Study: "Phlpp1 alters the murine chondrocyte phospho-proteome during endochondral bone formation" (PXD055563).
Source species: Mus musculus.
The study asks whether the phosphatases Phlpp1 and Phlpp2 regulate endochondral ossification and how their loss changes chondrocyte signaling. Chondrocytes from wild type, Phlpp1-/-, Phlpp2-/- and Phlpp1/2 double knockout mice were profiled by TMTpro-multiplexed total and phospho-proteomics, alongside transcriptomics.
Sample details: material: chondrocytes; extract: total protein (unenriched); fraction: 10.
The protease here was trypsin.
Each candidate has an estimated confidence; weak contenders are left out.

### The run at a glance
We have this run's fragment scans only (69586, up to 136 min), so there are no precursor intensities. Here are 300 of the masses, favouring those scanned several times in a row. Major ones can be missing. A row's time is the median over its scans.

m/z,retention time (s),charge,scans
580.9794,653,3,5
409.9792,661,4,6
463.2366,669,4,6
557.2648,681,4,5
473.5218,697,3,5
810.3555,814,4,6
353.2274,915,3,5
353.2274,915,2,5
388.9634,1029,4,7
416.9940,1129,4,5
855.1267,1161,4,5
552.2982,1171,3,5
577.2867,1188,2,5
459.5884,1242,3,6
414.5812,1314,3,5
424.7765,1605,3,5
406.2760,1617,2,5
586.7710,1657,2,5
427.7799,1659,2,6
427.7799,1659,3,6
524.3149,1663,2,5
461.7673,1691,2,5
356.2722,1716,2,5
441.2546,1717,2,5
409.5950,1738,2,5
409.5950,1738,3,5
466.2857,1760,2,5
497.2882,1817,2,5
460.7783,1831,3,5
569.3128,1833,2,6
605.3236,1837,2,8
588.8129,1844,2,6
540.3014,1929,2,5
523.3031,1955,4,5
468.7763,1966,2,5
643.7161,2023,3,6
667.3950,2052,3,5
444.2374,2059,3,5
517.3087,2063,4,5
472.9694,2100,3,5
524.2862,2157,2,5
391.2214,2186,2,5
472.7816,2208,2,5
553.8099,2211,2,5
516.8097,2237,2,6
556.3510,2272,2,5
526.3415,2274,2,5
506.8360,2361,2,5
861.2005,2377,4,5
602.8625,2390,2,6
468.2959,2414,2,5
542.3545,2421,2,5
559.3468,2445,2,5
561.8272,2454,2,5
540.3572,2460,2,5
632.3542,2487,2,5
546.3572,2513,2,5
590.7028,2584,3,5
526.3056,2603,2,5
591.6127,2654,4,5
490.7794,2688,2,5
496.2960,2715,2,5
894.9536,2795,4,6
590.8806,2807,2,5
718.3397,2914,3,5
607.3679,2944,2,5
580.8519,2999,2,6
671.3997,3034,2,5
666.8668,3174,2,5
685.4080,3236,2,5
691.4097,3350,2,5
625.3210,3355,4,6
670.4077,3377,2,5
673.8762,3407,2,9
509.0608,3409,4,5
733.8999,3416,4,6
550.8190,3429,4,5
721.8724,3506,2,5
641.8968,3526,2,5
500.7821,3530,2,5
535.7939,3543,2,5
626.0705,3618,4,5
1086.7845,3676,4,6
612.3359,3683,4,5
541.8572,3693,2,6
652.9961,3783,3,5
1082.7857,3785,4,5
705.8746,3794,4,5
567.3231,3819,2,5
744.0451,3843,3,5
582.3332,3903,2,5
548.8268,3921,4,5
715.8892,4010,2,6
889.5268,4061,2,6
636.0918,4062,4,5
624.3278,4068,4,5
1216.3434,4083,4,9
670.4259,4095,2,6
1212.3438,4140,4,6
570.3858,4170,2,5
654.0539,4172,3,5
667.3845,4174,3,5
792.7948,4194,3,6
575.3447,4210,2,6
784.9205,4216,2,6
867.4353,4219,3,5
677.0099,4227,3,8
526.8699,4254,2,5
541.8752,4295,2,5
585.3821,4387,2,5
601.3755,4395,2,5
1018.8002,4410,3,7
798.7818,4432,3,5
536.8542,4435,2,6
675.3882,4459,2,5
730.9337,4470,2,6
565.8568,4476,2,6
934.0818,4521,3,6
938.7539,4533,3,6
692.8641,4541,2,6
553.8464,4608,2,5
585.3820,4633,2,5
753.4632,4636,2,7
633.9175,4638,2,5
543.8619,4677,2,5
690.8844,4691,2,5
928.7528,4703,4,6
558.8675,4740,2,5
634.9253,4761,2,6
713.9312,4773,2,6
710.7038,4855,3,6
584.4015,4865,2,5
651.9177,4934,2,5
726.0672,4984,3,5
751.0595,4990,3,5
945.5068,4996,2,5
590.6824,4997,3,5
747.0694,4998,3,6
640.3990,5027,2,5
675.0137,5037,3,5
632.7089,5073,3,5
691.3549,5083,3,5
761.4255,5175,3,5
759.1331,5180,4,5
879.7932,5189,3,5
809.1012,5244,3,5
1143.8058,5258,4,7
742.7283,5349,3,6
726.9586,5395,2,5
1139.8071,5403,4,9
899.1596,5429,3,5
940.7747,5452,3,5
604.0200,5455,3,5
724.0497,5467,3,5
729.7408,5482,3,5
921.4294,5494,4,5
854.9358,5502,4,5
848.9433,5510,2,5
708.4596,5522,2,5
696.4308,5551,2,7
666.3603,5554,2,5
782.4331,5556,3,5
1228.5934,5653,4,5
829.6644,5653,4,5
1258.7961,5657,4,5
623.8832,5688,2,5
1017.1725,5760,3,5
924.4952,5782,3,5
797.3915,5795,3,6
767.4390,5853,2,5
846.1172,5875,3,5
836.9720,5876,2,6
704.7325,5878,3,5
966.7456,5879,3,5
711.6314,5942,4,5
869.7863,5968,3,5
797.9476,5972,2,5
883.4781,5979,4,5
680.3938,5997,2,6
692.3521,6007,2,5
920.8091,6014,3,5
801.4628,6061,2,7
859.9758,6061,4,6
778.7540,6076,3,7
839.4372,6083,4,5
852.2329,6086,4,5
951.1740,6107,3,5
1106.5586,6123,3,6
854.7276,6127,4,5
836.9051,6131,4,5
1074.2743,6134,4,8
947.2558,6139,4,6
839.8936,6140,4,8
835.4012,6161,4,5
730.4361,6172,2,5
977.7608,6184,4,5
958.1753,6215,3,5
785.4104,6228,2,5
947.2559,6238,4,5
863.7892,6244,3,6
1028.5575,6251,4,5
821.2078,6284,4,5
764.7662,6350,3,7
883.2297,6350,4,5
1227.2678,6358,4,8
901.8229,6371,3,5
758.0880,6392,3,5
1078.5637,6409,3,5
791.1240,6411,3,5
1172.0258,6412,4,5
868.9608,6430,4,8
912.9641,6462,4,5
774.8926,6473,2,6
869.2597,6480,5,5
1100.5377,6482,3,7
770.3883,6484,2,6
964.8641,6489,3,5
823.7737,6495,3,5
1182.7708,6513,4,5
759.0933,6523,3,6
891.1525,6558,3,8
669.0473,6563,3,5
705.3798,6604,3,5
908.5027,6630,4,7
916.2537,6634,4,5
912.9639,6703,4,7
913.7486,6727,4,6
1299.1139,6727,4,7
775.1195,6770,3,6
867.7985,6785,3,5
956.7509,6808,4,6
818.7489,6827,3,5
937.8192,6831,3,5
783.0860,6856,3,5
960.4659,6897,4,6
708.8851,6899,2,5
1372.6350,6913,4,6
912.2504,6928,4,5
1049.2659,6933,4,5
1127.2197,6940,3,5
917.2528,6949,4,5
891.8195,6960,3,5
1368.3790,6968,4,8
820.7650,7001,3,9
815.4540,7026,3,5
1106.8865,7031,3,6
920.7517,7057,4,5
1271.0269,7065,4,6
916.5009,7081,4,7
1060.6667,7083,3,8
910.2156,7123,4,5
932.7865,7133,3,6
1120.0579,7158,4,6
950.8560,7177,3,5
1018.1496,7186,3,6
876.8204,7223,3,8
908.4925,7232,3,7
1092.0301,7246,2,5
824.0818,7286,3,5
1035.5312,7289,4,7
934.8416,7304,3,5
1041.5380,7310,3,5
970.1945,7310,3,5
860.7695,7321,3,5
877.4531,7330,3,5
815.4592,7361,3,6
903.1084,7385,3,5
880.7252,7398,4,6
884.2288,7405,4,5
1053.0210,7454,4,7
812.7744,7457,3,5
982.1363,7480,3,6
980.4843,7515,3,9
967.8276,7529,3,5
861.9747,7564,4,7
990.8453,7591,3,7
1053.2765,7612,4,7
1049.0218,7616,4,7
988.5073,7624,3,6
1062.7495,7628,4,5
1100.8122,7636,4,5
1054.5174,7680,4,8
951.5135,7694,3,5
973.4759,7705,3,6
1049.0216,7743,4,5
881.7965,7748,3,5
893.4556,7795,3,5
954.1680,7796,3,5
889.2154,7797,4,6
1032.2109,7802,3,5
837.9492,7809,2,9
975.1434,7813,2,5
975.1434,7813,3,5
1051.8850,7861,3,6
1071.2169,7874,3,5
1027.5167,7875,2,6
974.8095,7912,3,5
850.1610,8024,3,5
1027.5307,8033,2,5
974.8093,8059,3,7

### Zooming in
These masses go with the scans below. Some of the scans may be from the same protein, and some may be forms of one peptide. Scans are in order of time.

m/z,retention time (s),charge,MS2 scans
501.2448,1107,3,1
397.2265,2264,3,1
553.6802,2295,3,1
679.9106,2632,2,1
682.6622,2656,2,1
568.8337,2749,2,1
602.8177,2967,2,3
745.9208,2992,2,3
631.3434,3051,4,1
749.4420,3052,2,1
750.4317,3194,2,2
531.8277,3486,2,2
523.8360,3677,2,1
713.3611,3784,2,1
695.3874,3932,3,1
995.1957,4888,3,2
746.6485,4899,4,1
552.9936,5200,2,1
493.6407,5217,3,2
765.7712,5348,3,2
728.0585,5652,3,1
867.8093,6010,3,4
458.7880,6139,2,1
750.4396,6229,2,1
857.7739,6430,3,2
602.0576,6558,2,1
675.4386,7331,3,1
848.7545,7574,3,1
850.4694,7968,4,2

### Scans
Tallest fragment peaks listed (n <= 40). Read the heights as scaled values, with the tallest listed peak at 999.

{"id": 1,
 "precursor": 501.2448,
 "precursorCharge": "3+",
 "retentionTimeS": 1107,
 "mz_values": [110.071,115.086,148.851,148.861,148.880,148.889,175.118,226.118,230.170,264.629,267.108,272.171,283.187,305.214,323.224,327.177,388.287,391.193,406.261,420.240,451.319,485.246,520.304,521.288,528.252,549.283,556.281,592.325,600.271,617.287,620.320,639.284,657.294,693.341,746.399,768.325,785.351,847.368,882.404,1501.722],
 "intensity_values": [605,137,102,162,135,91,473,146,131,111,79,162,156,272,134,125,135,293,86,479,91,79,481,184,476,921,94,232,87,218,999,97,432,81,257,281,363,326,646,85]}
Peak labels: 175.118 -> y1; 391.193 -> y3; 528.252 -> y4; 264.629 -> y4²⁺; 657.294 -> y5; 785.351 -> y6; 882.404 -> y7; 420.240 -> b1; 549.283 -> b2; 620.320 -> b3; 639.284 -> y5-H2O; 768.325 -> y6-NH3; 521.288 -> a2; 592.325 -> a3; 1501.722 -> parent; 226.118 -> internal PQ; 267.108 -> internal EH; 110.071 -> imm H; 305.214 -> intact tag
Suggested sequence: (tmtpro)-DEAPQEHSER, 99%
From: Nuclear receptor-interacting protein 1 (Nrip1, Q8CBD1)

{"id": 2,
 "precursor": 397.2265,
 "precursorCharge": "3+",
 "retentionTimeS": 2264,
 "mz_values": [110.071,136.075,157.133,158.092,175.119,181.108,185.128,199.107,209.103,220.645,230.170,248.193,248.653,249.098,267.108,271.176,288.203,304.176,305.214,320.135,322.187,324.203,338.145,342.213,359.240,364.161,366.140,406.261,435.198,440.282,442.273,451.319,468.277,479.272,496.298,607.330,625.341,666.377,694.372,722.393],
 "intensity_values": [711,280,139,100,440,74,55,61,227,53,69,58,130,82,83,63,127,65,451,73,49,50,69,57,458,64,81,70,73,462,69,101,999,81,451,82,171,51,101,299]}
Peak labels: 175.119 -> y1; 288.203 -> y2; 359.240 -> y3; 496.298 -> y4; 248.653 -> y4²⁺; 625.341 -> y5; 722.393 -> y6; 468.277 -> b1; 694.372 -> b3; 158.092 -> y1-NH3; 271.176 -> y2-NH3; 342.213 -> y3-NH3; 479.272 -> y4-NH3; 607.330 -> y5-H2O; 440.282 -> a1; 666.377 -> a3; 157.133 -> internal AI-CO; 181.108 -> internal HA-CO; 185.128 -> internal AI; 209.103 -> internal HA; 249.098 -> internal EH-H2O; 267.108 -> internal EH; 320.135 -> internal EHA-H2O; 322.187 -> internal HAI; 338.145 -> internal EHA; 364.161 -> internal PEH; 435.198 -> internal PEHA; 110.071 -> imm H; 136.075 -> imm Y; 305.214 -> intact tag
Suggested sequence: (tmtpro)-YPEHAIR, 99%
From: DNA replication licensing factor MCM5 (Mcm5, P49718)

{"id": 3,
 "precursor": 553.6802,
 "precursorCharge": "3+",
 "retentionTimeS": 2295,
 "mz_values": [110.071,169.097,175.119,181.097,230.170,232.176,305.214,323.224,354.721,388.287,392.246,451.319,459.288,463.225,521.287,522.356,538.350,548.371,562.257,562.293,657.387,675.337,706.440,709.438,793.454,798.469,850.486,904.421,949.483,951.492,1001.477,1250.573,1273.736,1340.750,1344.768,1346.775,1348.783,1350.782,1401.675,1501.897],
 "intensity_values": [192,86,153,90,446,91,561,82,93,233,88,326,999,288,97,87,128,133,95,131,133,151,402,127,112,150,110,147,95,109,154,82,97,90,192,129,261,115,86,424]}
Peak labels: 451.319 -> y1; 538.350 -> y2; 706.440 -> y4; 392.246 -> b1; 521.287 -> b2; 305.214 -> intact tag
Suggested sequence: (tmtpro)-SEK(tmtpro)PASK(tmtpro), 85%
From: E3 ubiquitin-protein ligase RBBP6 (Rbbp6, P97868)

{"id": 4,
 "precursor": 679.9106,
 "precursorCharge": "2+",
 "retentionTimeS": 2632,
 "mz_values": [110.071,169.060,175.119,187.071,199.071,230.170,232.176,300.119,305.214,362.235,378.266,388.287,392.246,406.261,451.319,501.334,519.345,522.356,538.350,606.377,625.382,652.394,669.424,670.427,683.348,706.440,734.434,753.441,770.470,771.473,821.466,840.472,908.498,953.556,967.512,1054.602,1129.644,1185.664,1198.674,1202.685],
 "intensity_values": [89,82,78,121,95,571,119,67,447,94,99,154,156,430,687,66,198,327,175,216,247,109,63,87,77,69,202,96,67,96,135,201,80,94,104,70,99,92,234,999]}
Peak labels: 451.319 -> y1; 538.350 -> y2; 625.382 -> y3; 753.441 -> y4; 840.472 -> y5; 953.556 -> y6; 406.261 -> b1; 519.345 -> b2; 606.377 -> b3; 734.434 -> b4; 821.466 -> b5; 908.498 -> b6; 501.334 -> b2-H2O; 378.266 -> a1; 706.440 -> a4; 305.214 -> intact tag
Suggested sequence: (tmtpro)-TLSQSSK(tmtpro), 99%
From: E3 ubiquitin-protein ligase RBBP6 (Rbbp6, P97868)

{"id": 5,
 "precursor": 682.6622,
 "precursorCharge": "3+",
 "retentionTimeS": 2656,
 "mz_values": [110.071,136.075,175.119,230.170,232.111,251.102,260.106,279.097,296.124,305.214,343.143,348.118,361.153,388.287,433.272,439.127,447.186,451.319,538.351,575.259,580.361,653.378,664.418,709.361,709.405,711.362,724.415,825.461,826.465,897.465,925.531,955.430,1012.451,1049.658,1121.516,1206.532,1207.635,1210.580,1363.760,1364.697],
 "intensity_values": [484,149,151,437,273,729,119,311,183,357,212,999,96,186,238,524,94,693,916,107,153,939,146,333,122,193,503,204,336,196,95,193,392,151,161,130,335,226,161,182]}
Peak labels: 451.319 -> y1; 580.361 -> y2; 709.405 -> y3; 897.465 -> y5; 433.272 -> b1; 711.362 -> b3; 955.430 -> b5; 1012.451 -> b6; 575.259 -> b7²⁺; 1206.532 -> b8; 110.071 -> imm H; 136.075 -> imm Y; 305.214 -> intact tag
Suggested sequence: (tmtpro)-QYDEDGHGMEEK(tmtpro), 99%
From: Kinesin light chain 4 (Klc4, Q9DBS5)

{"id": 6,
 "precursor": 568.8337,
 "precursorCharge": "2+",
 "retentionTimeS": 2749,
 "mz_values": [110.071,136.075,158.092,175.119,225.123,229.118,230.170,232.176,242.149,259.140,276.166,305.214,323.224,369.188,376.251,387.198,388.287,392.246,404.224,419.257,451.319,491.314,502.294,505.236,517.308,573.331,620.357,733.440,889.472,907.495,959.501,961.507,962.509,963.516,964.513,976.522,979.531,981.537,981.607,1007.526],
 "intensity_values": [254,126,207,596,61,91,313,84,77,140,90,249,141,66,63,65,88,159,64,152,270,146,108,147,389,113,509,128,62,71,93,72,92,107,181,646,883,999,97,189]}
Peak labels: 175.119 -> y1; 276.166 -> y2; 404.224 -> y3; 517.308 -> y4; 392.246 -> b1; 491.314 -> b2; 620.357 -> b3; 733.440 -> b4; 158.092 -> y1-NH3; 259.140 -> y2-NH3; 387.198 -> y3-NH3; 305.214 -> intact tag
Suggested sequence: (tmtpro)-SVELQTR, 99%
From: Golgi membrane protein 1 (Golm1, Q91XA2)

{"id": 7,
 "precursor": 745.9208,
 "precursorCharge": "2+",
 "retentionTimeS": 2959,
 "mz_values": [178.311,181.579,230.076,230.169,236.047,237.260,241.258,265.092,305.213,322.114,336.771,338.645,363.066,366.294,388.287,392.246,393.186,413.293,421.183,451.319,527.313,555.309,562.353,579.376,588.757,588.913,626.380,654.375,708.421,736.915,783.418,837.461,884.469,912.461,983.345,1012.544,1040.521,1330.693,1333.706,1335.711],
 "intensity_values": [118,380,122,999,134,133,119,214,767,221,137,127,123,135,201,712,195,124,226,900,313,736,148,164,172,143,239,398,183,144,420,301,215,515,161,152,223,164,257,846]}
Peak labels: 451.319 -> y1; 579.376 -> y2; 708.421 -> y3; 837.461 -> y4; 392.246 -> b1; 555.309 -> b2; 654.375 -> b3; 783.418 -> b4; 912.461 -> b5; 1040.521 -> b6; 562.353 -> y2-NH3; 527.313 -> a2; 626.380 -> a3; 884.469 -> a5; 736.915 -> parent-H2O²⁺; 305.213 -> intact tag
Suggested sequence: (tmtpro)-SYVEEQK(tmtpro), 99%
From: Protein KRI1 homolog (Kri1, Q8VDQ9)

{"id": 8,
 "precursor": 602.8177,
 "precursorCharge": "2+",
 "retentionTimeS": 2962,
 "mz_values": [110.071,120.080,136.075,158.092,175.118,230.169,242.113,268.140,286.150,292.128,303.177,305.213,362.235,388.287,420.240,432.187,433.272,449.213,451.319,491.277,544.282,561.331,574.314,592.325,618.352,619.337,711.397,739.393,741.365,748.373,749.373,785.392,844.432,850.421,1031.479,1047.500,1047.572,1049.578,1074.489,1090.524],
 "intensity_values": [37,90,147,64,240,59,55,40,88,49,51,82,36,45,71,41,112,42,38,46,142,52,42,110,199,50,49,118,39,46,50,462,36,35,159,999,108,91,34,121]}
Peak labels: 175.118 -> y1; 303.177 -> y2; 785.392 -> y6; 420.240 -> b1; 491.277 -> b2; 592.325 -> b3; 739.393 -> b4; 158.092 -> y1-NH3; 286.150 -> y2-NH3; 449.213 -> y3-NH3; 574.314 -> b3-H2O; 711.397 -> a4; 120.080 -> imm F; 136.075 -> imm Y; 305.213 -> intact tag
Suggested sequence: (tmtpro)-DATFYQR, 99%
From: Protein KRI1 homolog (Kri1, Q8VDQ9)

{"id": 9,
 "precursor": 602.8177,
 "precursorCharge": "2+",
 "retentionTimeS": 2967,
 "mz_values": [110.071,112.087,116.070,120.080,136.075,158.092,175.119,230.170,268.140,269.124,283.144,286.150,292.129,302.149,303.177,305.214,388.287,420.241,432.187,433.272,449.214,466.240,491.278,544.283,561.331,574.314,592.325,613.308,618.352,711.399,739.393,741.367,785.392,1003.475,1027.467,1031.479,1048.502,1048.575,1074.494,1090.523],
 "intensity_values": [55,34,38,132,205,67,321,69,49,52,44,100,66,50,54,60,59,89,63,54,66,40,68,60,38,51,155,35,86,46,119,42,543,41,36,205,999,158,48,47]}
The same precursor as scan 8 and at about the same time. Shared peaks include scan 8's b1, b2, b3, b4, y1, y2 and y6.
Peak labels: 175.119 -> y1; 303.177 -> y2; 466.240 -> y3; 613.308 -> y4; 785.392 -> y6; 420.241 -> b1; 491.278 -> b2; 592.325 -> b3; 739.393 -> b4; 158.092 -> y1-NH3; 286.150 -> y2-NH3; 449.214 -> y3-NH3; 574.314 -> b3-H2O; 711.399 -> a4; 292.129 -> internal YQ; 112.087 -> imm R-NH3; 120.080 -> imm F; 136.075 -> imm Y; 305.214 -> intact tag
Suggested sequence: (tmtpro)-DATFYQR, 99%
From: Protein KRI1 homolog (Kri1, Q8VDQ9)

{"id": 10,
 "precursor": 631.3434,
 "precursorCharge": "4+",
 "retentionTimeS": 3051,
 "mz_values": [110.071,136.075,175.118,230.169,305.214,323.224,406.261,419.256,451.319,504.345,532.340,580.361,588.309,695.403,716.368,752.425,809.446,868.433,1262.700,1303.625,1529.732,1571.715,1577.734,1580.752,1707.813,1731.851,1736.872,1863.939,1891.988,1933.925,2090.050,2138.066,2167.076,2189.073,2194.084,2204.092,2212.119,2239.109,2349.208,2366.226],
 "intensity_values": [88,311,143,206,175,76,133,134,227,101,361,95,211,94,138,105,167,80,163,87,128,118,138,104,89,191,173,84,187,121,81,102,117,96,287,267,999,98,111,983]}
Peak labels: 451.319 -> y1; 580.361 -> y2; 1863.939 -> y13; 406.261 -> b1; 1303.625 -> b8; 1529.732 -> b10-NH3; 305.214 -> intact tag
Suggested sequence: (tmtpro)-TPRPEC(cam)EESRPLSVEK(tmtpro), 90%
From: 3'-5' exoribonuclease 1 (Eri1, Q7TMF2)

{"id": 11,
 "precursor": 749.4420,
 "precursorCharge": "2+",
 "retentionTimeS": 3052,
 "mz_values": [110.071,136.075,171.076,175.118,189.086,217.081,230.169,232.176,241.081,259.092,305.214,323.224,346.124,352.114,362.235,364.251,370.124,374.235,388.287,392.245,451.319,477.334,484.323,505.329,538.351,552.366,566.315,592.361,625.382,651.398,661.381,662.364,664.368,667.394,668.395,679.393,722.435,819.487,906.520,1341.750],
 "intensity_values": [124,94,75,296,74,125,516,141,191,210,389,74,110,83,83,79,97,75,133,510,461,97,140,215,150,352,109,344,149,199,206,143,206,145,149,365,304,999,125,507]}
Peak labels: 451.319 -> y1; 538.351 -> y2; 625.382 -> y3; 722.435 -> y4; 819.487 -> y5; 906.520 -> y6; 392.245 -> b1; 505.329 -> b2; 592.361 -> b3; 679.393 -> b4; 661.381 -> b4-H2O; 364.251 -> a1; 477.334 -> a2; 651.398 -> a4; 305.214 -> intact tag
Suggested sequence: (tmtpro)-SLSSPPSSK(tmtpro), 99%
From: Nuclear factor 1 B-type (Nfib, P97863)

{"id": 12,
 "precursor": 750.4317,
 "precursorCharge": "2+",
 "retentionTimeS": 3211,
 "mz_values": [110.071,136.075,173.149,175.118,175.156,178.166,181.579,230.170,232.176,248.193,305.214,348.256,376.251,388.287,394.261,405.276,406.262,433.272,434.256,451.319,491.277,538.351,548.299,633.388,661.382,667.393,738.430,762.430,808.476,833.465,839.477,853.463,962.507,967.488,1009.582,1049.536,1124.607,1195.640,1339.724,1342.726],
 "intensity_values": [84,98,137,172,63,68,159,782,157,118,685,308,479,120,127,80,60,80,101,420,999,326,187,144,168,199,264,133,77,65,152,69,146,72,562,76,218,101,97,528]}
Peak labels: 451.319 -> y1; 538.351 -> y2; 667.393 -> y3; 738.430 -> y4; 839.477 -> y5; 1009.582 -> y7; 1124.607 -> y8; 376.251 -> b1; 491.277 -> b2; 548.299 -> b3; 661.382 -> b4; 762.430 -> b5; 833.465 -> b6; 962.507 -> b7; 1049.536 -> b8; 348.256 -> a1; 633.388 -> a4; 305.214 -> intact tag
Suggested sequence: (tmtpro)-AN(deam)GLTAESK(tmtpro), 99%
From: SUN domain-containing protein 2 (Sun2, Q8BJS4)

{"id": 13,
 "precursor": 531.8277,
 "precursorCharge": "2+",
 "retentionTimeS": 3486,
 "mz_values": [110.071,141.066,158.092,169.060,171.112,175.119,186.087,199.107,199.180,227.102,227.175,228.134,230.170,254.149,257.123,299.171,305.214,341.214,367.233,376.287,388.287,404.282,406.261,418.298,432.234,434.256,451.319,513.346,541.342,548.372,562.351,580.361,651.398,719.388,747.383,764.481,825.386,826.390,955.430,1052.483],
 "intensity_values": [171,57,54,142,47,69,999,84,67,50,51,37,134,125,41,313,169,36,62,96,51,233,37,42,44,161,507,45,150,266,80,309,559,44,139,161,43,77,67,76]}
Peak labels: 451.319 -> y1; 580.361 -> y2; 651.398 -> y3; 764.481 -> y4; 171.112 -> b2; 299.171 -> b3; 562.351 -> y2-H2O; 305.214 -> intact tag
Suggested sequence: AVQLAEK(tmtpro), 99%
From: Mannosyl-oligosaccharide 1,2-alpha-mannosidase IB (Man1a2, P39098)

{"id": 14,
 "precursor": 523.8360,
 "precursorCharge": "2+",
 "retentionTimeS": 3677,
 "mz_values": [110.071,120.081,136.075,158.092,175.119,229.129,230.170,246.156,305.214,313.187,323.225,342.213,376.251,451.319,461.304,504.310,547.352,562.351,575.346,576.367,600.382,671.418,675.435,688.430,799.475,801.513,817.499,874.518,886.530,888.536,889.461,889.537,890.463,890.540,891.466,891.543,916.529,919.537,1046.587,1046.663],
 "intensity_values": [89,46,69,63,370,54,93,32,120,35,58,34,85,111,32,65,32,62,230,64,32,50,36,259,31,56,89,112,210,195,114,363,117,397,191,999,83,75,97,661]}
Peak labels: 175.119 -> y1; 246.156 -> y2; 600.382 -> y6; 671.418 -> y7; 376.251 -> b1; 504.310 -> b3; 575.346 -> b4; 688.430 -> b5; 801.513 -> b6; 158.092 -> y1-NH3; 229.129 -> y2-NH3; 342.213 -> y3-NH3; 547.352 -> a4; 1046.663 -> parent; 313.187 -> internal AGAL; 305.214 -> intact tag
Suggested sequence: (tmtpro)-AAGALLAR, 99%
From: Glutamate--cysteine ligase regulatory subunit (Gclm, O09172)

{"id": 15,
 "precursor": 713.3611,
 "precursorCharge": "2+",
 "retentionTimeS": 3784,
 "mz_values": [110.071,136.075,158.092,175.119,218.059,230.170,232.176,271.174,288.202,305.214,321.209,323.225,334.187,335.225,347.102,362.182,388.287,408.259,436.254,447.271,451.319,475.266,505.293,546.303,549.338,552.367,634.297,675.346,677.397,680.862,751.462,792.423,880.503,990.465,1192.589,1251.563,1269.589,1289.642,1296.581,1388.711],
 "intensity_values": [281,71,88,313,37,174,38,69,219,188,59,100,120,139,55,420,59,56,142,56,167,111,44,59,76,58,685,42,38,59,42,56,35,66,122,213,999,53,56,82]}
Peak labels: 175.119 -> y1; 288.202 -> y2; 634.297 -> y5; 990.465 -> y8; 436.254 -> b1; 549.338 -> b2; 677.397 -> b3; 792.423 -> b4; 158.092 -> y1-NH3; 271.174 -> y2-NH3; 408.259 -> a1; 347.102 -> internal GC(cam)E; 305.214 -> intact tag
Suggested sequence: (tmtpro)-MLQDGC(cam)ELR, 99%
From: 3'-5' exoribonuclease 1 (Eri1, Q7TMF2)

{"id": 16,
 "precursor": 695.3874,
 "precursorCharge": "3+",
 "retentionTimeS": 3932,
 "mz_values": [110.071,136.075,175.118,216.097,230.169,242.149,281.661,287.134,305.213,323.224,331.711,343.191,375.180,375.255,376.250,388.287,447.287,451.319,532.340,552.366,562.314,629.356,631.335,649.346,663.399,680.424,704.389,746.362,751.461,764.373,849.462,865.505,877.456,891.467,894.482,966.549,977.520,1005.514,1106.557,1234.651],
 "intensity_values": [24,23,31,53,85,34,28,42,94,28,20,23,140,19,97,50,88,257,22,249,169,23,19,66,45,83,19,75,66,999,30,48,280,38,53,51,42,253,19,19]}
Peak labels: 451.319 -> y1; 552.366 -> y2; 680.424 -> y3; 751.461 -> y4; 865.505 -> y5; 966.549 -> y6; 376.250 -> b1; 447.287 -> b2; 562.314 -> b3; 649.346 -> b4; 764.373 -> b5; 877.456 -> b6; 1005.514 -> b7; 663.399 -> y3-NH3; 331.711 -> y3-H2O²⁺; 631.335 -> b4-H2O; 746.362 -> b5-H2O; 849.462 -> a6; 977.520 -> a7; 216.097 -> internal TN; 242.149 -> internal LQ; 287.134 -> internal TNA; 305.213 -> intact tag
Suggested sequence: (tmtpro)-AADSDLQITNAQTK(tmtpro), 99%
From: E3 ubiquitin-protein ligase RBBP6 (Rbbp6, P97868)

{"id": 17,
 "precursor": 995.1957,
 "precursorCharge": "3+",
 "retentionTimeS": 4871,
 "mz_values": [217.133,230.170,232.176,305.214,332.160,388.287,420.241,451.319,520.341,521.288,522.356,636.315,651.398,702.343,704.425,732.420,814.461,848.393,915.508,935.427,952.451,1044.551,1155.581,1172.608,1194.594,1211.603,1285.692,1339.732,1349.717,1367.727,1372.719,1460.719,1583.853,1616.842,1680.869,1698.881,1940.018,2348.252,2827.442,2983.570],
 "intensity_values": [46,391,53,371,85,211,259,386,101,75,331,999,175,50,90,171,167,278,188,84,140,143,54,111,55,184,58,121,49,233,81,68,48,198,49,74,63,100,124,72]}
Peak labels: 451.319 -> y1; 522.356 -> y2; 651.398 -> y3; 814.461 -> y4; 915.508 -> y5; 1044.551 -> y6; 1172.608 -> y7; 1285.692 -> y8; 1372.719 -> y9; 1616.842 -> y11; 2348.252 -> y15; 420.241 -> b1; 521.288 -> b2; 636.315 -> b3; 848.393 -> b5; 935.427 -> b6; 1367.727 -> b7; 1698.881 -> b10; 1940.018 -> b12; 1155.581 -> y7-NH3; 1349.717 -> b7-H2O; 1680.869 -> b10-H2O; 1339.732 -> a7; 2983.570 -> parent; 332.160 -> internal PFS; 520.341 -> internal SK(tmtpro); 702.343 -> internal PFSLQE; 732.420 -> internal PDSK(tmtpro); 305.214 -> intact tag
Suggested sequence: (tmtpro)-DTDPDSK(tmtpro)PFSLQETYEAK(tmtpro), 99%
From: Septin-6 (Septin6, Q9R1T4) (or a close relative)

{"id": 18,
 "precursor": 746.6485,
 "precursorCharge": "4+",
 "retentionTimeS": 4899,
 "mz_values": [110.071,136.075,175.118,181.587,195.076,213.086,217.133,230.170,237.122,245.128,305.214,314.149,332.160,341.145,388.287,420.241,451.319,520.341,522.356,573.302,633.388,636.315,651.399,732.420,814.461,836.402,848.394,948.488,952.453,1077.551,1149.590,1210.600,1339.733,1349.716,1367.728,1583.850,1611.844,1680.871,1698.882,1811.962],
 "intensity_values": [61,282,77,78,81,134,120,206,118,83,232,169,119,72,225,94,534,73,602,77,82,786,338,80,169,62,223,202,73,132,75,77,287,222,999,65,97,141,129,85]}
Same neutral mass as scan 17, at another charge and at about the same time. Recurring here: scan 17's b3, b5, b7, b10, y1, y2, y3 and y4.
Peak labels: 451.319 -> y1; 522.356 -> y2; 651.399 -> y3; 814.461 -> y4; 420.241 -> b1; 636.315 -> b3; 848.394 -> b5; 1367.728 -> b7; 1611.844 -> b9; 1698.882 -> b10; 1811.962 -> b11; 633.388 -> y3-H2O; 1349.716 -> b7-H2O; 1680.871 -> b10-H2O; 1339.733 -> a7; 1583.850 -> a9; 213.086 -> internal DP; 217.133 -> internal PF-CO; 245.128 -> internal PF; 314.149 -> internal PFS-H2O; 332.160 -> internal PFS; 520.341 -> internal SK(tmtpro); 573.302 -> internal PFSLQ; 732.420 -> internal PDSK(tmtpro); 136.075 -> imm Y; 305.214 -> intact tag
Suggested sequence: (tmtpro)-DTDPDSK(tmtpro)PFSLQETYEAK(tmtpro), 99%
From: Septin-6 (Septin6, Q9R1T4) (or a close relative)

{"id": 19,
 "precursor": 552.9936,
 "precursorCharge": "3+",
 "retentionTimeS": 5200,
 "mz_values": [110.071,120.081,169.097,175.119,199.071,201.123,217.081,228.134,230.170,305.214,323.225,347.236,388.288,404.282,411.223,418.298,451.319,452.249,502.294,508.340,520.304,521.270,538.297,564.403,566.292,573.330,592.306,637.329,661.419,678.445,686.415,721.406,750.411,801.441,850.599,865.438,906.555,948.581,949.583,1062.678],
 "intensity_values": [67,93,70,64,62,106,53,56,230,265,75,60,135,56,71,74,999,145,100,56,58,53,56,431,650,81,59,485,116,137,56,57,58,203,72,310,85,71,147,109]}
Peak labels: 451.319 -> y1; 564.403 -> y2; 678.445 -> y3; 906.555 -> y5; 452.249 -> b1; 566.292 -> b2; 637.329 -> b3; 750.411 -> b4; 865.438 -> b5; 661.419 -> y3-NH3; 502.294 -> b2-CH4SO; 573.330 -> b3-CH4SO; 686.415 -> b4-CH4SO; 801.441 -> b5-CH4SO; 538.297 -> a2; 228.134 -> internal LN; 305.214 -> intact tag
Suggested sequence: (tmtpro)-M(ox)NALDLNLK(tmtpro) at M+1, 99%
From: Heme oxygenase 2 (Hmox2, O70252)

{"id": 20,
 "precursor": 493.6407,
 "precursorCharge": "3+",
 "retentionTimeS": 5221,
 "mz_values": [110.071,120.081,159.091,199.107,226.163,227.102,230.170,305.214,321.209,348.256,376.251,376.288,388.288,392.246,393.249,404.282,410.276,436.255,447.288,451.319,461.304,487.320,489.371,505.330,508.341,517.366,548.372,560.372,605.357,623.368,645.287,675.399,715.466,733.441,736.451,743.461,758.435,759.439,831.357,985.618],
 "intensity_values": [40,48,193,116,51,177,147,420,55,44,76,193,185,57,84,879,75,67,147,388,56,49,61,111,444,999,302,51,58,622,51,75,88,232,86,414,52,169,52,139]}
Peak labels: 451.319 -> y1; 226.163 -> y1²⁺; 548.372 -> y2; 404.282 -> b1; 517.366 -> b2; 715.466 -> b4; 376.288 -> a1; 489.371 -> a2; 305.214 -> intact tag
Suggested sequence: (tmtpro)-VITPDTPK(tmtpro), 60%
From: Zinc finger CW-type PWWP domain protein 1 (Zcwpw1, Q6IR42), if the peptide is right

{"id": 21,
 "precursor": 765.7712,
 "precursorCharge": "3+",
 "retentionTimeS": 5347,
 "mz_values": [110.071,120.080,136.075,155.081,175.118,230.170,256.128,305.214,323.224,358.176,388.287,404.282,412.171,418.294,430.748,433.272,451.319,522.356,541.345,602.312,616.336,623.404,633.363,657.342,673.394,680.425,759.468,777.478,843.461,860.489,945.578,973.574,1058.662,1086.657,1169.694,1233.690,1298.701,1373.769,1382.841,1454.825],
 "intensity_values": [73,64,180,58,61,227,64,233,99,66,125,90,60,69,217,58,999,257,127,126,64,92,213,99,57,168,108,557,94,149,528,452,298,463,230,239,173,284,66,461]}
Peak labels: 451.319 -> y1; 522.356 -> y2; 623.404 -> y3; 680.425 -> y4; 777.478 -> y5; 633.363 -> b3; 860.489 -> b5; 430.748 -> b5²⁺; 973.574 -> b6; 1086.657 -> b7; 1233.690 -> b8; 759.468 -> y5-H2O; 616.336 -> b3-NH3; 843.461 -> b5-NH3; 1169.694 -> b8-CH4SO; 1454.825 -> b11-CH4SO; 945.578 -> a6; 1058.662 -> a7; 155.081 -> internal PG; 256.128 -> internal PGT; 305.214 -> intact tag
Suggested sequence: (tmtpro)-RGDINLLM(ox)LGDPGTAK(tmtpro), 99%
From: DNA replication licensing factor MCM5 (Mcm5, P49718)

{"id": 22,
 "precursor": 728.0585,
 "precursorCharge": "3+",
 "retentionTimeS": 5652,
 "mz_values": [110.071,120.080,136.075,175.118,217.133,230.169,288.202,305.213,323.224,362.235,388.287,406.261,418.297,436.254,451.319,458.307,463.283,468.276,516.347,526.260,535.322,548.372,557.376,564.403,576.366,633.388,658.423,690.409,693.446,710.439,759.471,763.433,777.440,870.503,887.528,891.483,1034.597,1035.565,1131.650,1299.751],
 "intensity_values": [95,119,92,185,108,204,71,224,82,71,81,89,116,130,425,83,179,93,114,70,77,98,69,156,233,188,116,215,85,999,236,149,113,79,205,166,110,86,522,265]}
Peak labels: 175.118 -> y1; 288.202 -> y2; 458.307 -> y4; 557.376 -> y5; 658.423 -> y6; 759.471 -> y7; 887.528 -> y8; 1034.597 -> y9; 1131.650 -> y10; 362.235 -> b1; 463.283 -> b2; 576.366 -> b3; 633.388 -> b4; 690.409 -> b5; 777.440 -> b6; 891.483 -> b7; 870.503 -> y8-NH3; 548.372 -> a3; 120.080 -> imm F; 305.213 -> intact tag
Suggested sequence: (tmtpro)-GTLGGSNC(cam)PFQTTVAVLR, 99%
From: Heme oxygenase 2 (Hmox2, O70252)

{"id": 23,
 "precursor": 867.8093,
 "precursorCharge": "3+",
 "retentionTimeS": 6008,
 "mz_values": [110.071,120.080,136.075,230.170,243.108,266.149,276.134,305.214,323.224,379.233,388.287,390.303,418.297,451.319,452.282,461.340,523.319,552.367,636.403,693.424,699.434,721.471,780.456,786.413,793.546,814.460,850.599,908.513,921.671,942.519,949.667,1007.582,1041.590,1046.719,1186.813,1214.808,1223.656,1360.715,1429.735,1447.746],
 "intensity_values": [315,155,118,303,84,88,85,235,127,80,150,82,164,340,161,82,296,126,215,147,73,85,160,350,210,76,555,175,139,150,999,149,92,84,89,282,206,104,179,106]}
Peak labels: 451.319 -> y1; 552.367 -> y2; 699.434 -> y3; 814.460 -> y4; 942.519 -> y5; 1041.590 -> y6; 452.282 -> b1; 523.319 -> b2; 636.403 -> b3; 693.424 -> b4; 780.456 -> b5; 908.513 -> b6; 1007.582 -> b7; 1223.656 -> b9; 1360.715 -> b10; 1447.746 -> b11; 1429.735 -> b11-H2O; 110.071 -> imm H; 120.080 -> imm F; 305.214 -> intact tag
Suggested sequence: (tmtpro)-FAIGSQVSEHSIVQDFTK(tmtpro), 99%
From: DNA replication licensing factor MCM5 (Mcm5, P49718)

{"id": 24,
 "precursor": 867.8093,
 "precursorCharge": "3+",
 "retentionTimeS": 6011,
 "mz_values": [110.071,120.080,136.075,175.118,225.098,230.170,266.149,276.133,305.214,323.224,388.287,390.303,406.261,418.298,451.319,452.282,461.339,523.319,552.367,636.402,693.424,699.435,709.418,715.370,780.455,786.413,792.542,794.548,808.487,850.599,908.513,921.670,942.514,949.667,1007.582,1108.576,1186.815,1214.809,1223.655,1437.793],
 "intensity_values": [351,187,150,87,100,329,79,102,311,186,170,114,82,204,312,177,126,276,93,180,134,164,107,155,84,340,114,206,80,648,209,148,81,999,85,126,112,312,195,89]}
The same precursor as scan 23 and at about the same time. Shared peaks include scan 23's b5, b6, b7, b9, y1, y2, y3 and y5.
Peak labels: 451.319 -> y1; 552.367 -> y2; 699.435 -> y3; 942.514 -> y5; 452.282 -> b1; 523.319 -> b2; 636.402 -> b3; 693.424 -> b4; 780.455 -> b5; 908.513 -> b6; 1007.582 -> b7; 1223.655 -> b9; 715.370 -> b11-H2O²⁺; 110.071 -> imm H; 120.080 -> imm F; 305.214 -> intact tag
Suggested sequence: (tmtpro)-FAIGSQVSEHSIVQDFTK(tmtpro), 99%
From: DNA replication licensing factor MCM5 (Mcm5, P49718)

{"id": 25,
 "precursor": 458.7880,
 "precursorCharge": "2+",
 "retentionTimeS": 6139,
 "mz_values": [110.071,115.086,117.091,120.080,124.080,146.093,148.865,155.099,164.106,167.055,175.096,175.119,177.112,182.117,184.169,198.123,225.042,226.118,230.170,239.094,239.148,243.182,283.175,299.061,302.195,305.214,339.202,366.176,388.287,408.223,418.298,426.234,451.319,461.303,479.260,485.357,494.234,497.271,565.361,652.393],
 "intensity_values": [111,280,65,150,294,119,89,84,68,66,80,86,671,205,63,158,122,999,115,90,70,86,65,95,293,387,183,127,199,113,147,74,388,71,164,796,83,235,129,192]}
Peak labels: none
Suggested sequence: not identified

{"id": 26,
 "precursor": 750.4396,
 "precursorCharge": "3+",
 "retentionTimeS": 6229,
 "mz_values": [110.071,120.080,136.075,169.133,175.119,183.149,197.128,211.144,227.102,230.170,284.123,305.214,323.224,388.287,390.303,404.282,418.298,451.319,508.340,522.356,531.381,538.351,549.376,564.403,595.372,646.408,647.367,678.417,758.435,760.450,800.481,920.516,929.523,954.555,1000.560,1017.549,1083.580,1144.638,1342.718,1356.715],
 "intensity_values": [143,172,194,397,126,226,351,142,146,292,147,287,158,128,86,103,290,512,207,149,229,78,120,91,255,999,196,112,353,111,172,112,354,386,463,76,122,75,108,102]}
Peak labels: 451.319 -> y1; 508.340 -> y2; 595.372 -> y3; 758.435 -> y4; 954.555 -> y6; 418.298 -> b1; 531.381 -> b2; 646.408 -> b3; 800.481 -> b5; 929.523 -> b6; 1000.560 -> b7; 390.303 -> a1; 169.133 -> internal PV-CO; 197.128 -> internal PV; 284.123 -> internal PGE; 136.075 -> imm Y; 305.214 -> intact tag
Suggested sequence: (tmtpro)-LLDPGEAPVVPVYSGK(tmtpro), 99%
From: NFATC2-interacting protein (Nfatc2ip, O09130)

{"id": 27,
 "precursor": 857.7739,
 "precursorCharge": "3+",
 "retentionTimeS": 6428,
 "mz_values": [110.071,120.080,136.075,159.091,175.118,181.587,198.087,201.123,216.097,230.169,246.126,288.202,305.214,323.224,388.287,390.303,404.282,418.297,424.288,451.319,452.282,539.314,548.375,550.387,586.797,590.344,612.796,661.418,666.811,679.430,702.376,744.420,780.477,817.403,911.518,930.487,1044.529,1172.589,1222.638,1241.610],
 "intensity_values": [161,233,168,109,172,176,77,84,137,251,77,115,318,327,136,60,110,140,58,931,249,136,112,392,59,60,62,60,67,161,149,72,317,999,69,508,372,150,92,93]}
Peak labels: 451.319 -> y1; 550.387 -> y2; 679.430 -> y3; 780.477 -> y4; 911.518 -> y5; 452.282 -> b1; 539.314 -> b2; 702.376 -> b3; 817.403 -> b4; 930.487 -> b5; 1044.529 -> b6; 1172.589 -> b7; 661.418 -> y3-H2O; 424.288 -> a1; 198.087 -> internal SQ-H2O; 201.123 -> internal IS; 216.097 -> internal SQ; 120.080 -> imm F; 136.075 -> imm Y; 305.214 -> intact tag
Suggested sequence: (tmtpro)-FSYDLNQC(cam)ISQMTEVK(tmtpro), 99%
From: Golgi membrane protein 1 (Golm1, Q91XA2)

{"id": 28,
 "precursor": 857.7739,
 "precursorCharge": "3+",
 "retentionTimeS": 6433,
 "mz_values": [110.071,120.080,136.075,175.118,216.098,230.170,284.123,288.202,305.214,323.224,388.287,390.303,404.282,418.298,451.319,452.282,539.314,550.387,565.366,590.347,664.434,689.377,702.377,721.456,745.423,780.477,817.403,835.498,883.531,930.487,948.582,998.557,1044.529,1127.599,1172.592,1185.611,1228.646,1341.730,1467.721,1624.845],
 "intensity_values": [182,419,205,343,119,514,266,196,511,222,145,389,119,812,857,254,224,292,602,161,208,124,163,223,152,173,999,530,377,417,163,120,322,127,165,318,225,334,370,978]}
The same precursor as scan 27 and at about the same time. Shared peaks include scan 27's b3, b4, b5, b6, b7, y1, y2 and y4.
Peak labels: 451.319 -> y1; 550.387 -> y2; 780.477 -> y4; 452.282 -> b1; 539.314 -> b2; 702.377 -> b3; 817.403 -> b4; 930.487 -> b5; 1044.529 -> b6; 1172.592 -> b7; 120.080 -> imm F; 136.075 -> imm Y; 305.214 -> intact tag
Suggested sequence: (tmtpro)-FSYDLNQC(cam)ISQMTEVK(tmtpro), 99%
From: Golgi membrane protein 1 (Golm1, Q91XA2)
Probable co-eluting peptide: (tmtpro)-LFVGNLPADITEDEFK(tmtpro)R, 3+, precursor 858.15. Ions: 175.118 -> y1; 565.366 -> b2; 664.434 -> b3; 721.456 -> b4; 835.498 -> b5; 883.531 -> y4; 948.582 -> b6; 998.557 -> y5; 1127.599 -> y6; 1228.646 -> y7; 1341.730 -> y8; 1624.845 -> y11

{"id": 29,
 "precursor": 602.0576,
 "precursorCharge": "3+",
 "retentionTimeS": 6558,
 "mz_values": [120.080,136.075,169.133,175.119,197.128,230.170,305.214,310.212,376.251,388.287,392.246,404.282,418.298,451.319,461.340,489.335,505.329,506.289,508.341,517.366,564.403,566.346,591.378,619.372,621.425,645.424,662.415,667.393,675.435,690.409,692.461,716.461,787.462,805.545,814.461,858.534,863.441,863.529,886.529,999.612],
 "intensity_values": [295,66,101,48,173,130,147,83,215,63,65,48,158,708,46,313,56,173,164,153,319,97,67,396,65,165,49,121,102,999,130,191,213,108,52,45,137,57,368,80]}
Peak labels: 451.319 -> y1; 564.403 -> y2; 692.461 -> y3; 805.545 -> y4; 392.246 -> b1; 506.289 -> b2; 619.372 -> b3; 690.409 -> b4; 787.462 -> b5; 886.529 -> b6; 999.612 -> b7; 675.435 -> y3-NH3; 591.378 -> a3; 662.415 -> a4; 858.534 -> a6; 169.133 -> internal PV-CO; 197.128 -> internal PV; 310.212 -> internal PVI; 305.214 -> intact tag
Suggested sequence: (tmtpro)-SNLAPVILQLK(tmtpro), 99%
From: Probable ATP-dependent RNA helicase DHX35 (Dhx35, A2ACQ1)
Probable co-eluting peptide: (tmtpro)-LVQAFQFTDK(tmtpro), 3+, precursor 602.35. Ions: 517.366 -> b2; 566.346 -> y2; 645.424 -> b3; 667.393 -> y3; 716.461 -> b4; 814.461 -> y4; 863.529 -> b5

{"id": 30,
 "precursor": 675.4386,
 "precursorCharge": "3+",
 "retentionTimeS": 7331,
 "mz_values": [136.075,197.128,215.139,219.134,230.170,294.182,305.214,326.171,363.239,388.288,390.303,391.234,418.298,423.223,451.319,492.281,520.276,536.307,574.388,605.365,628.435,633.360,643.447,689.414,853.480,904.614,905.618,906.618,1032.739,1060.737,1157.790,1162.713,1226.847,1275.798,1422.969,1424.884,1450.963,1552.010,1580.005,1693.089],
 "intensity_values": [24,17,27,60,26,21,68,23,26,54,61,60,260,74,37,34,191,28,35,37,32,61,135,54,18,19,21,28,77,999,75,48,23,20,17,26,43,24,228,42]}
Peak labels: 219.134 -> y2; 418.298 -> b1; 628.435 -> b3; 1060.737 -> b4; 1157.790 -> b5; 1450.963 -> b8; 1580.005 -> b9; 1693.089 -> b10; 390.303 -> a1; 1032.739 -> a4; 1422.969 -> a8; 1552.010 -> a9; 197.128 -> internal PV; 215.139 -> internal LT; 294.182 -> internal PPV; 326.171 -> internal PVE; 391.234 -> internal PPPV; 423.223 -> internal PPVE; 520.276 -> internal PPPVE; 536.307 -> internal PPVEL; 633.360 -> internal PPPVEL; 643.447 -> internal PLK(tmtpro); 305.214 -> intact tag
Suggested sequence: (tmtpro)-IPLK(tmtpro)PPPVELLTV, 99%
From: Nucleoporin NUP42 (Nup42, Q8CIC2)

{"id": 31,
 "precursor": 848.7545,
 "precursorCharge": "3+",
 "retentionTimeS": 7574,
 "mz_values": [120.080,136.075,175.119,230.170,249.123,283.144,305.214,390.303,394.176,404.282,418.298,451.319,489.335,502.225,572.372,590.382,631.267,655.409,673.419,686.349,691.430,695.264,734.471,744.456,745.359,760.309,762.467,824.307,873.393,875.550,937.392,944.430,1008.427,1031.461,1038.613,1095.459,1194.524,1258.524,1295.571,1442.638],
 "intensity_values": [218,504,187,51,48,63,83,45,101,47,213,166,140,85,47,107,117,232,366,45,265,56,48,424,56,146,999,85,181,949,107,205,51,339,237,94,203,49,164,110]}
Peak labels: 175.119 -> y1; 695.264 -> y5; 824.307 -> y6; 937.392 -> y7; 1008.427 -> y8; 1095.459 -> y9; 1258.524 -> y10; 418.298 -> b1; 489.335 -> b2; 590.382 -> b3; 691.430 -> b4; 762.467 -> b5; 875.550 -> b6; 1038.613 -> b7; 502.225 -> y4-CH4SO; 631.267 -> y5-CH4SO; 760.309 -> y6-CH4SO; 873.393 -> y7-CH4SO; 944.430 -> y8-CH4SO; 1031.461 -> y9-CH4SO; 1194.524 -> y10-CH4SO; 1295.571 -> y11-CH4SO; 1442.638 -> y12-CH4SO; 572.372 -> b3-H2O; 673.419 -> b4-H2O; 744.456 -> b5-H2O; 390.303 -> a1; 734.471 -> a5; 249.123 -> internal FT; 120.080 -> imm F; 136.075 -> imm Y; 305.214 -> intact tag
Suggested sequence: (tmtpro)-LATTALYFTYSALEEEM(ox)DR, 99%
From: Heme oxygenase 2 (Hmox2, O70252)

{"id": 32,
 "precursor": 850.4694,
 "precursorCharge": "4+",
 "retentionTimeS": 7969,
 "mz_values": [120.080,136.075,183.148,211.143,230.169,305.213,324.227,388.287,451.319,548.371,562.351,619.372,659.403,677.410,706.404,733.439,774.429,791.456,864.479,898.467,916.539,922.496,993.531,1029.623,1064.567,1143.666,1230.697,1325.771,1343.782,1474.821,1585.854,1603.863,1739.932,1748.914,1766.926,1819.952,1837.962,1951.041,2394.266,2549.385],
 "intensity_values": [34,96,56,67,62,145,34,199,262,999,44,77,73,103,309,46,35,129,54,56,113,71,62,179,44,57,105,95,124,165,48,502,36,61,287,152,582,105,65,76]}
Peak labels: 451.319 -> y1; 548.371 -> y2; 677.410 -> y3; 791.456 -> y4; 922.496 -> y5; 993.531 -> y6; 1064.567 -> y7; 706.404 -> b4; 916.539 -> b6; 1029.623 -> b7; 1143.666 -> b9; 1230.697 -> b10; 1343.782 -> b11; 1474.821 -> b12; 1603.863 -> b13; 1766.926 -> b14; 1837.962 -> b15; 1951.041 -> b16; 659.403 -> y3-H2O; 774.429 -> y4-NH3; 1325.771 -> b11-H2O; 1585.854 -> b13-H2O; 1748.914 -> b14-H2O; 1819.952 -> b15-H2O; 183.148 -> internal PL-CO; 211.143 -> internal PL; 324.227 -> internal PLL; 562.351 -> internal EK(tmtpro); 619.372 -> internal GEK(tmtpro); 136.075 -> imm Y; 305.213 -> intact tag
Suggested sequence: SGEK(tmtpro)PLLGGSLMEYAILSAIAAMNEPK(tmtpro), 99%
From: Heterochromatin protein 1-binding protein 3 (Hp1bp3, Q3TEA8)

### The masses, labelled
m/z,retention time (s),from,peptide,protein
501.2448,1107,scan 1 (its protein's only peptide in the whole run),(tmtpro)-DEAPQEHSER,Nrip1 (rests on one peptide)
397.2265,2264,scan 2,(tmtpro)-YPEHAIR,Mcm5
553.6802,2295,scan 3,(tmtpro)-SEK(tmtpro)PASK(tmtpro),Rbbp6
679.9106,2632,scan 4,(tmtpro)-TLSQSSK(tmtpro),Rbbp6
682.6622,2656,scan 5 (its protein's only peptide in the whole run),(tmtpro)-QYDEDGHGMEEK(tmtpro),Klc4 (rests on one peptide)
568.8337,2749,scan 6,(tmtpro)-SVELQTR,Golm1
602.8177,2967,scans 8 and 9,(tmtpro)-DATFYQR,Kri1
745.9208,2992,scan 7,(tmtpro)-SYVEEQK(tmtpro),Kri1
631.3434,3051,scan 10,(tmtpro)-TPRPEC(cam)EESRPLSVEK(tmtpro),Eri1
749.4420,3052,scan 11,(tmtpro)-SLSSPPSSK(tmtpro),Nfib
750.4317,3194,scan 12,(tmtpro)-AN(deam)GLTAESK(tmtpro),Sun2
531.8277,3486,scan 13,AVQLAEK(tmtpro),Man1a2
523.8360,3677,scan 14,(tmtpro)-AAGALLAR,Gclm
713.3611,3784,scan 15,(tmtpro)-MLQDGC(cam)ELR,Eri1
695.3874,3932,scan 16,(tmtpro)-AADSDLQITNAQTK(tmtpro),Rbbp6
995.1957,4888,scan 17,(tmtpro)-DTDPDSK(tmtpro)PFSLQETYEAK(tmtpro),Septin6 (or a close relative)
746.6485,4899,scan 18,(tmtpro)-DTDPDSK(tmtpro)PFSLQETYEAK(tmtpro),Septin6 (or a close relative)
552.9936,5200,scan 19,(tmtpro)-M(ox)NALDLNLK(tmtpro) at M+1,Hmox2
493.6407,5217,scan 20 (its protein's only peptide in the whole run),(tmtpro)-VITPDTPK(tmtpro) (uncertain),"Zcwpw1, if the peptide is right (rests on one peptide)"
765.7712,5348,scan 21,(tmtpro)-RGDINLLM(ox)LGDPGTAK(tmtpro),Mcm5
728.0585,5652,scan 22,(tmtpro)-GTLGGSNC(cam)PFQTTVAVLR,Hmox2
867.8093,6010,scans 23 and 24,(tmtpro)-FAIGSQVSEHSIVQDFTK(tmtpro),Mcm5
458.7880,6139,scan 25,not assigned,-
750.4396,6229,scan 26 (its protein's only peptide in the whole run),(tmtpro)-LLDPGEAPVVPVYSGK(tmtpro),Nfatc2ip (rests on one peptide)
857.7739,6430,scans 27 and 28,(tmtpro)-FSYDLNQC(cam)ISQMTEVK(tmtpro),Golm1
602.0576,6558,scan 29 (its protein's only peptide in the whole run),(tmtpro)-SNLAPVILQLK(tmtpro),Dhx35 (rests on one peptide)
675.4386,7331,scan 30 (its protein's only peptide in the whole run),(tmtpro)-IPLK(tmtpro)PPPVELLTV,Nup42 (rests on one peptide)
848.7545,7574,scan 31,(tmtpro)-LATTALYFTYSALEEEM(ox)DR,Hmox2
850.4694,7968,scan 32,SGEK(tmtpro)PLLGGSLMEYAILSAIAAMNEPK(tmtpro),Hp1bp3

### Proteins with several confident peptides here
- Scans 2, 21, 23 and 24: 3 peptides of DNA replication licensing factor MCM5 (Mcm5, P49718). These scans cover residues 372-387, 683-700 and 703-709 of its 734 residues.
- Scans 3, 4 and 16: 3 peptides of E3 ubiquitin-protein ligase RBBP6 (Rbbp6, P97868). These scans cover residues 41-54, 1121-1127 and 1443-1449 of its 1790 residues.
- Scans 6, 27 and 28: 2 peptides of Golgi membrane protein 1 (Golm1, Q91XA2). These scans cover residues 39-45 and 152-167 of its 393 residues.
- Scans 7, 8 and 9: 2 peptides of Protein KRI1 homolog (Kri1, Q8VDQ9). These scans cover residues 84-90 and 158-164 of its 704 residues.
- Scans 10 and 15: 2 peptides of 3'-5' exoribonuclease 1 (Eri1, Q7TMF2). These scans cover residues 18-33 and 305-313 of its 345 residues.
- Scans 19, 22 and 31: 3 peptides of Heme oxygenase 2 (Hmox2, O70252). These scans cover residues 68-86, 205-213 and 274-291 of its 315 residues.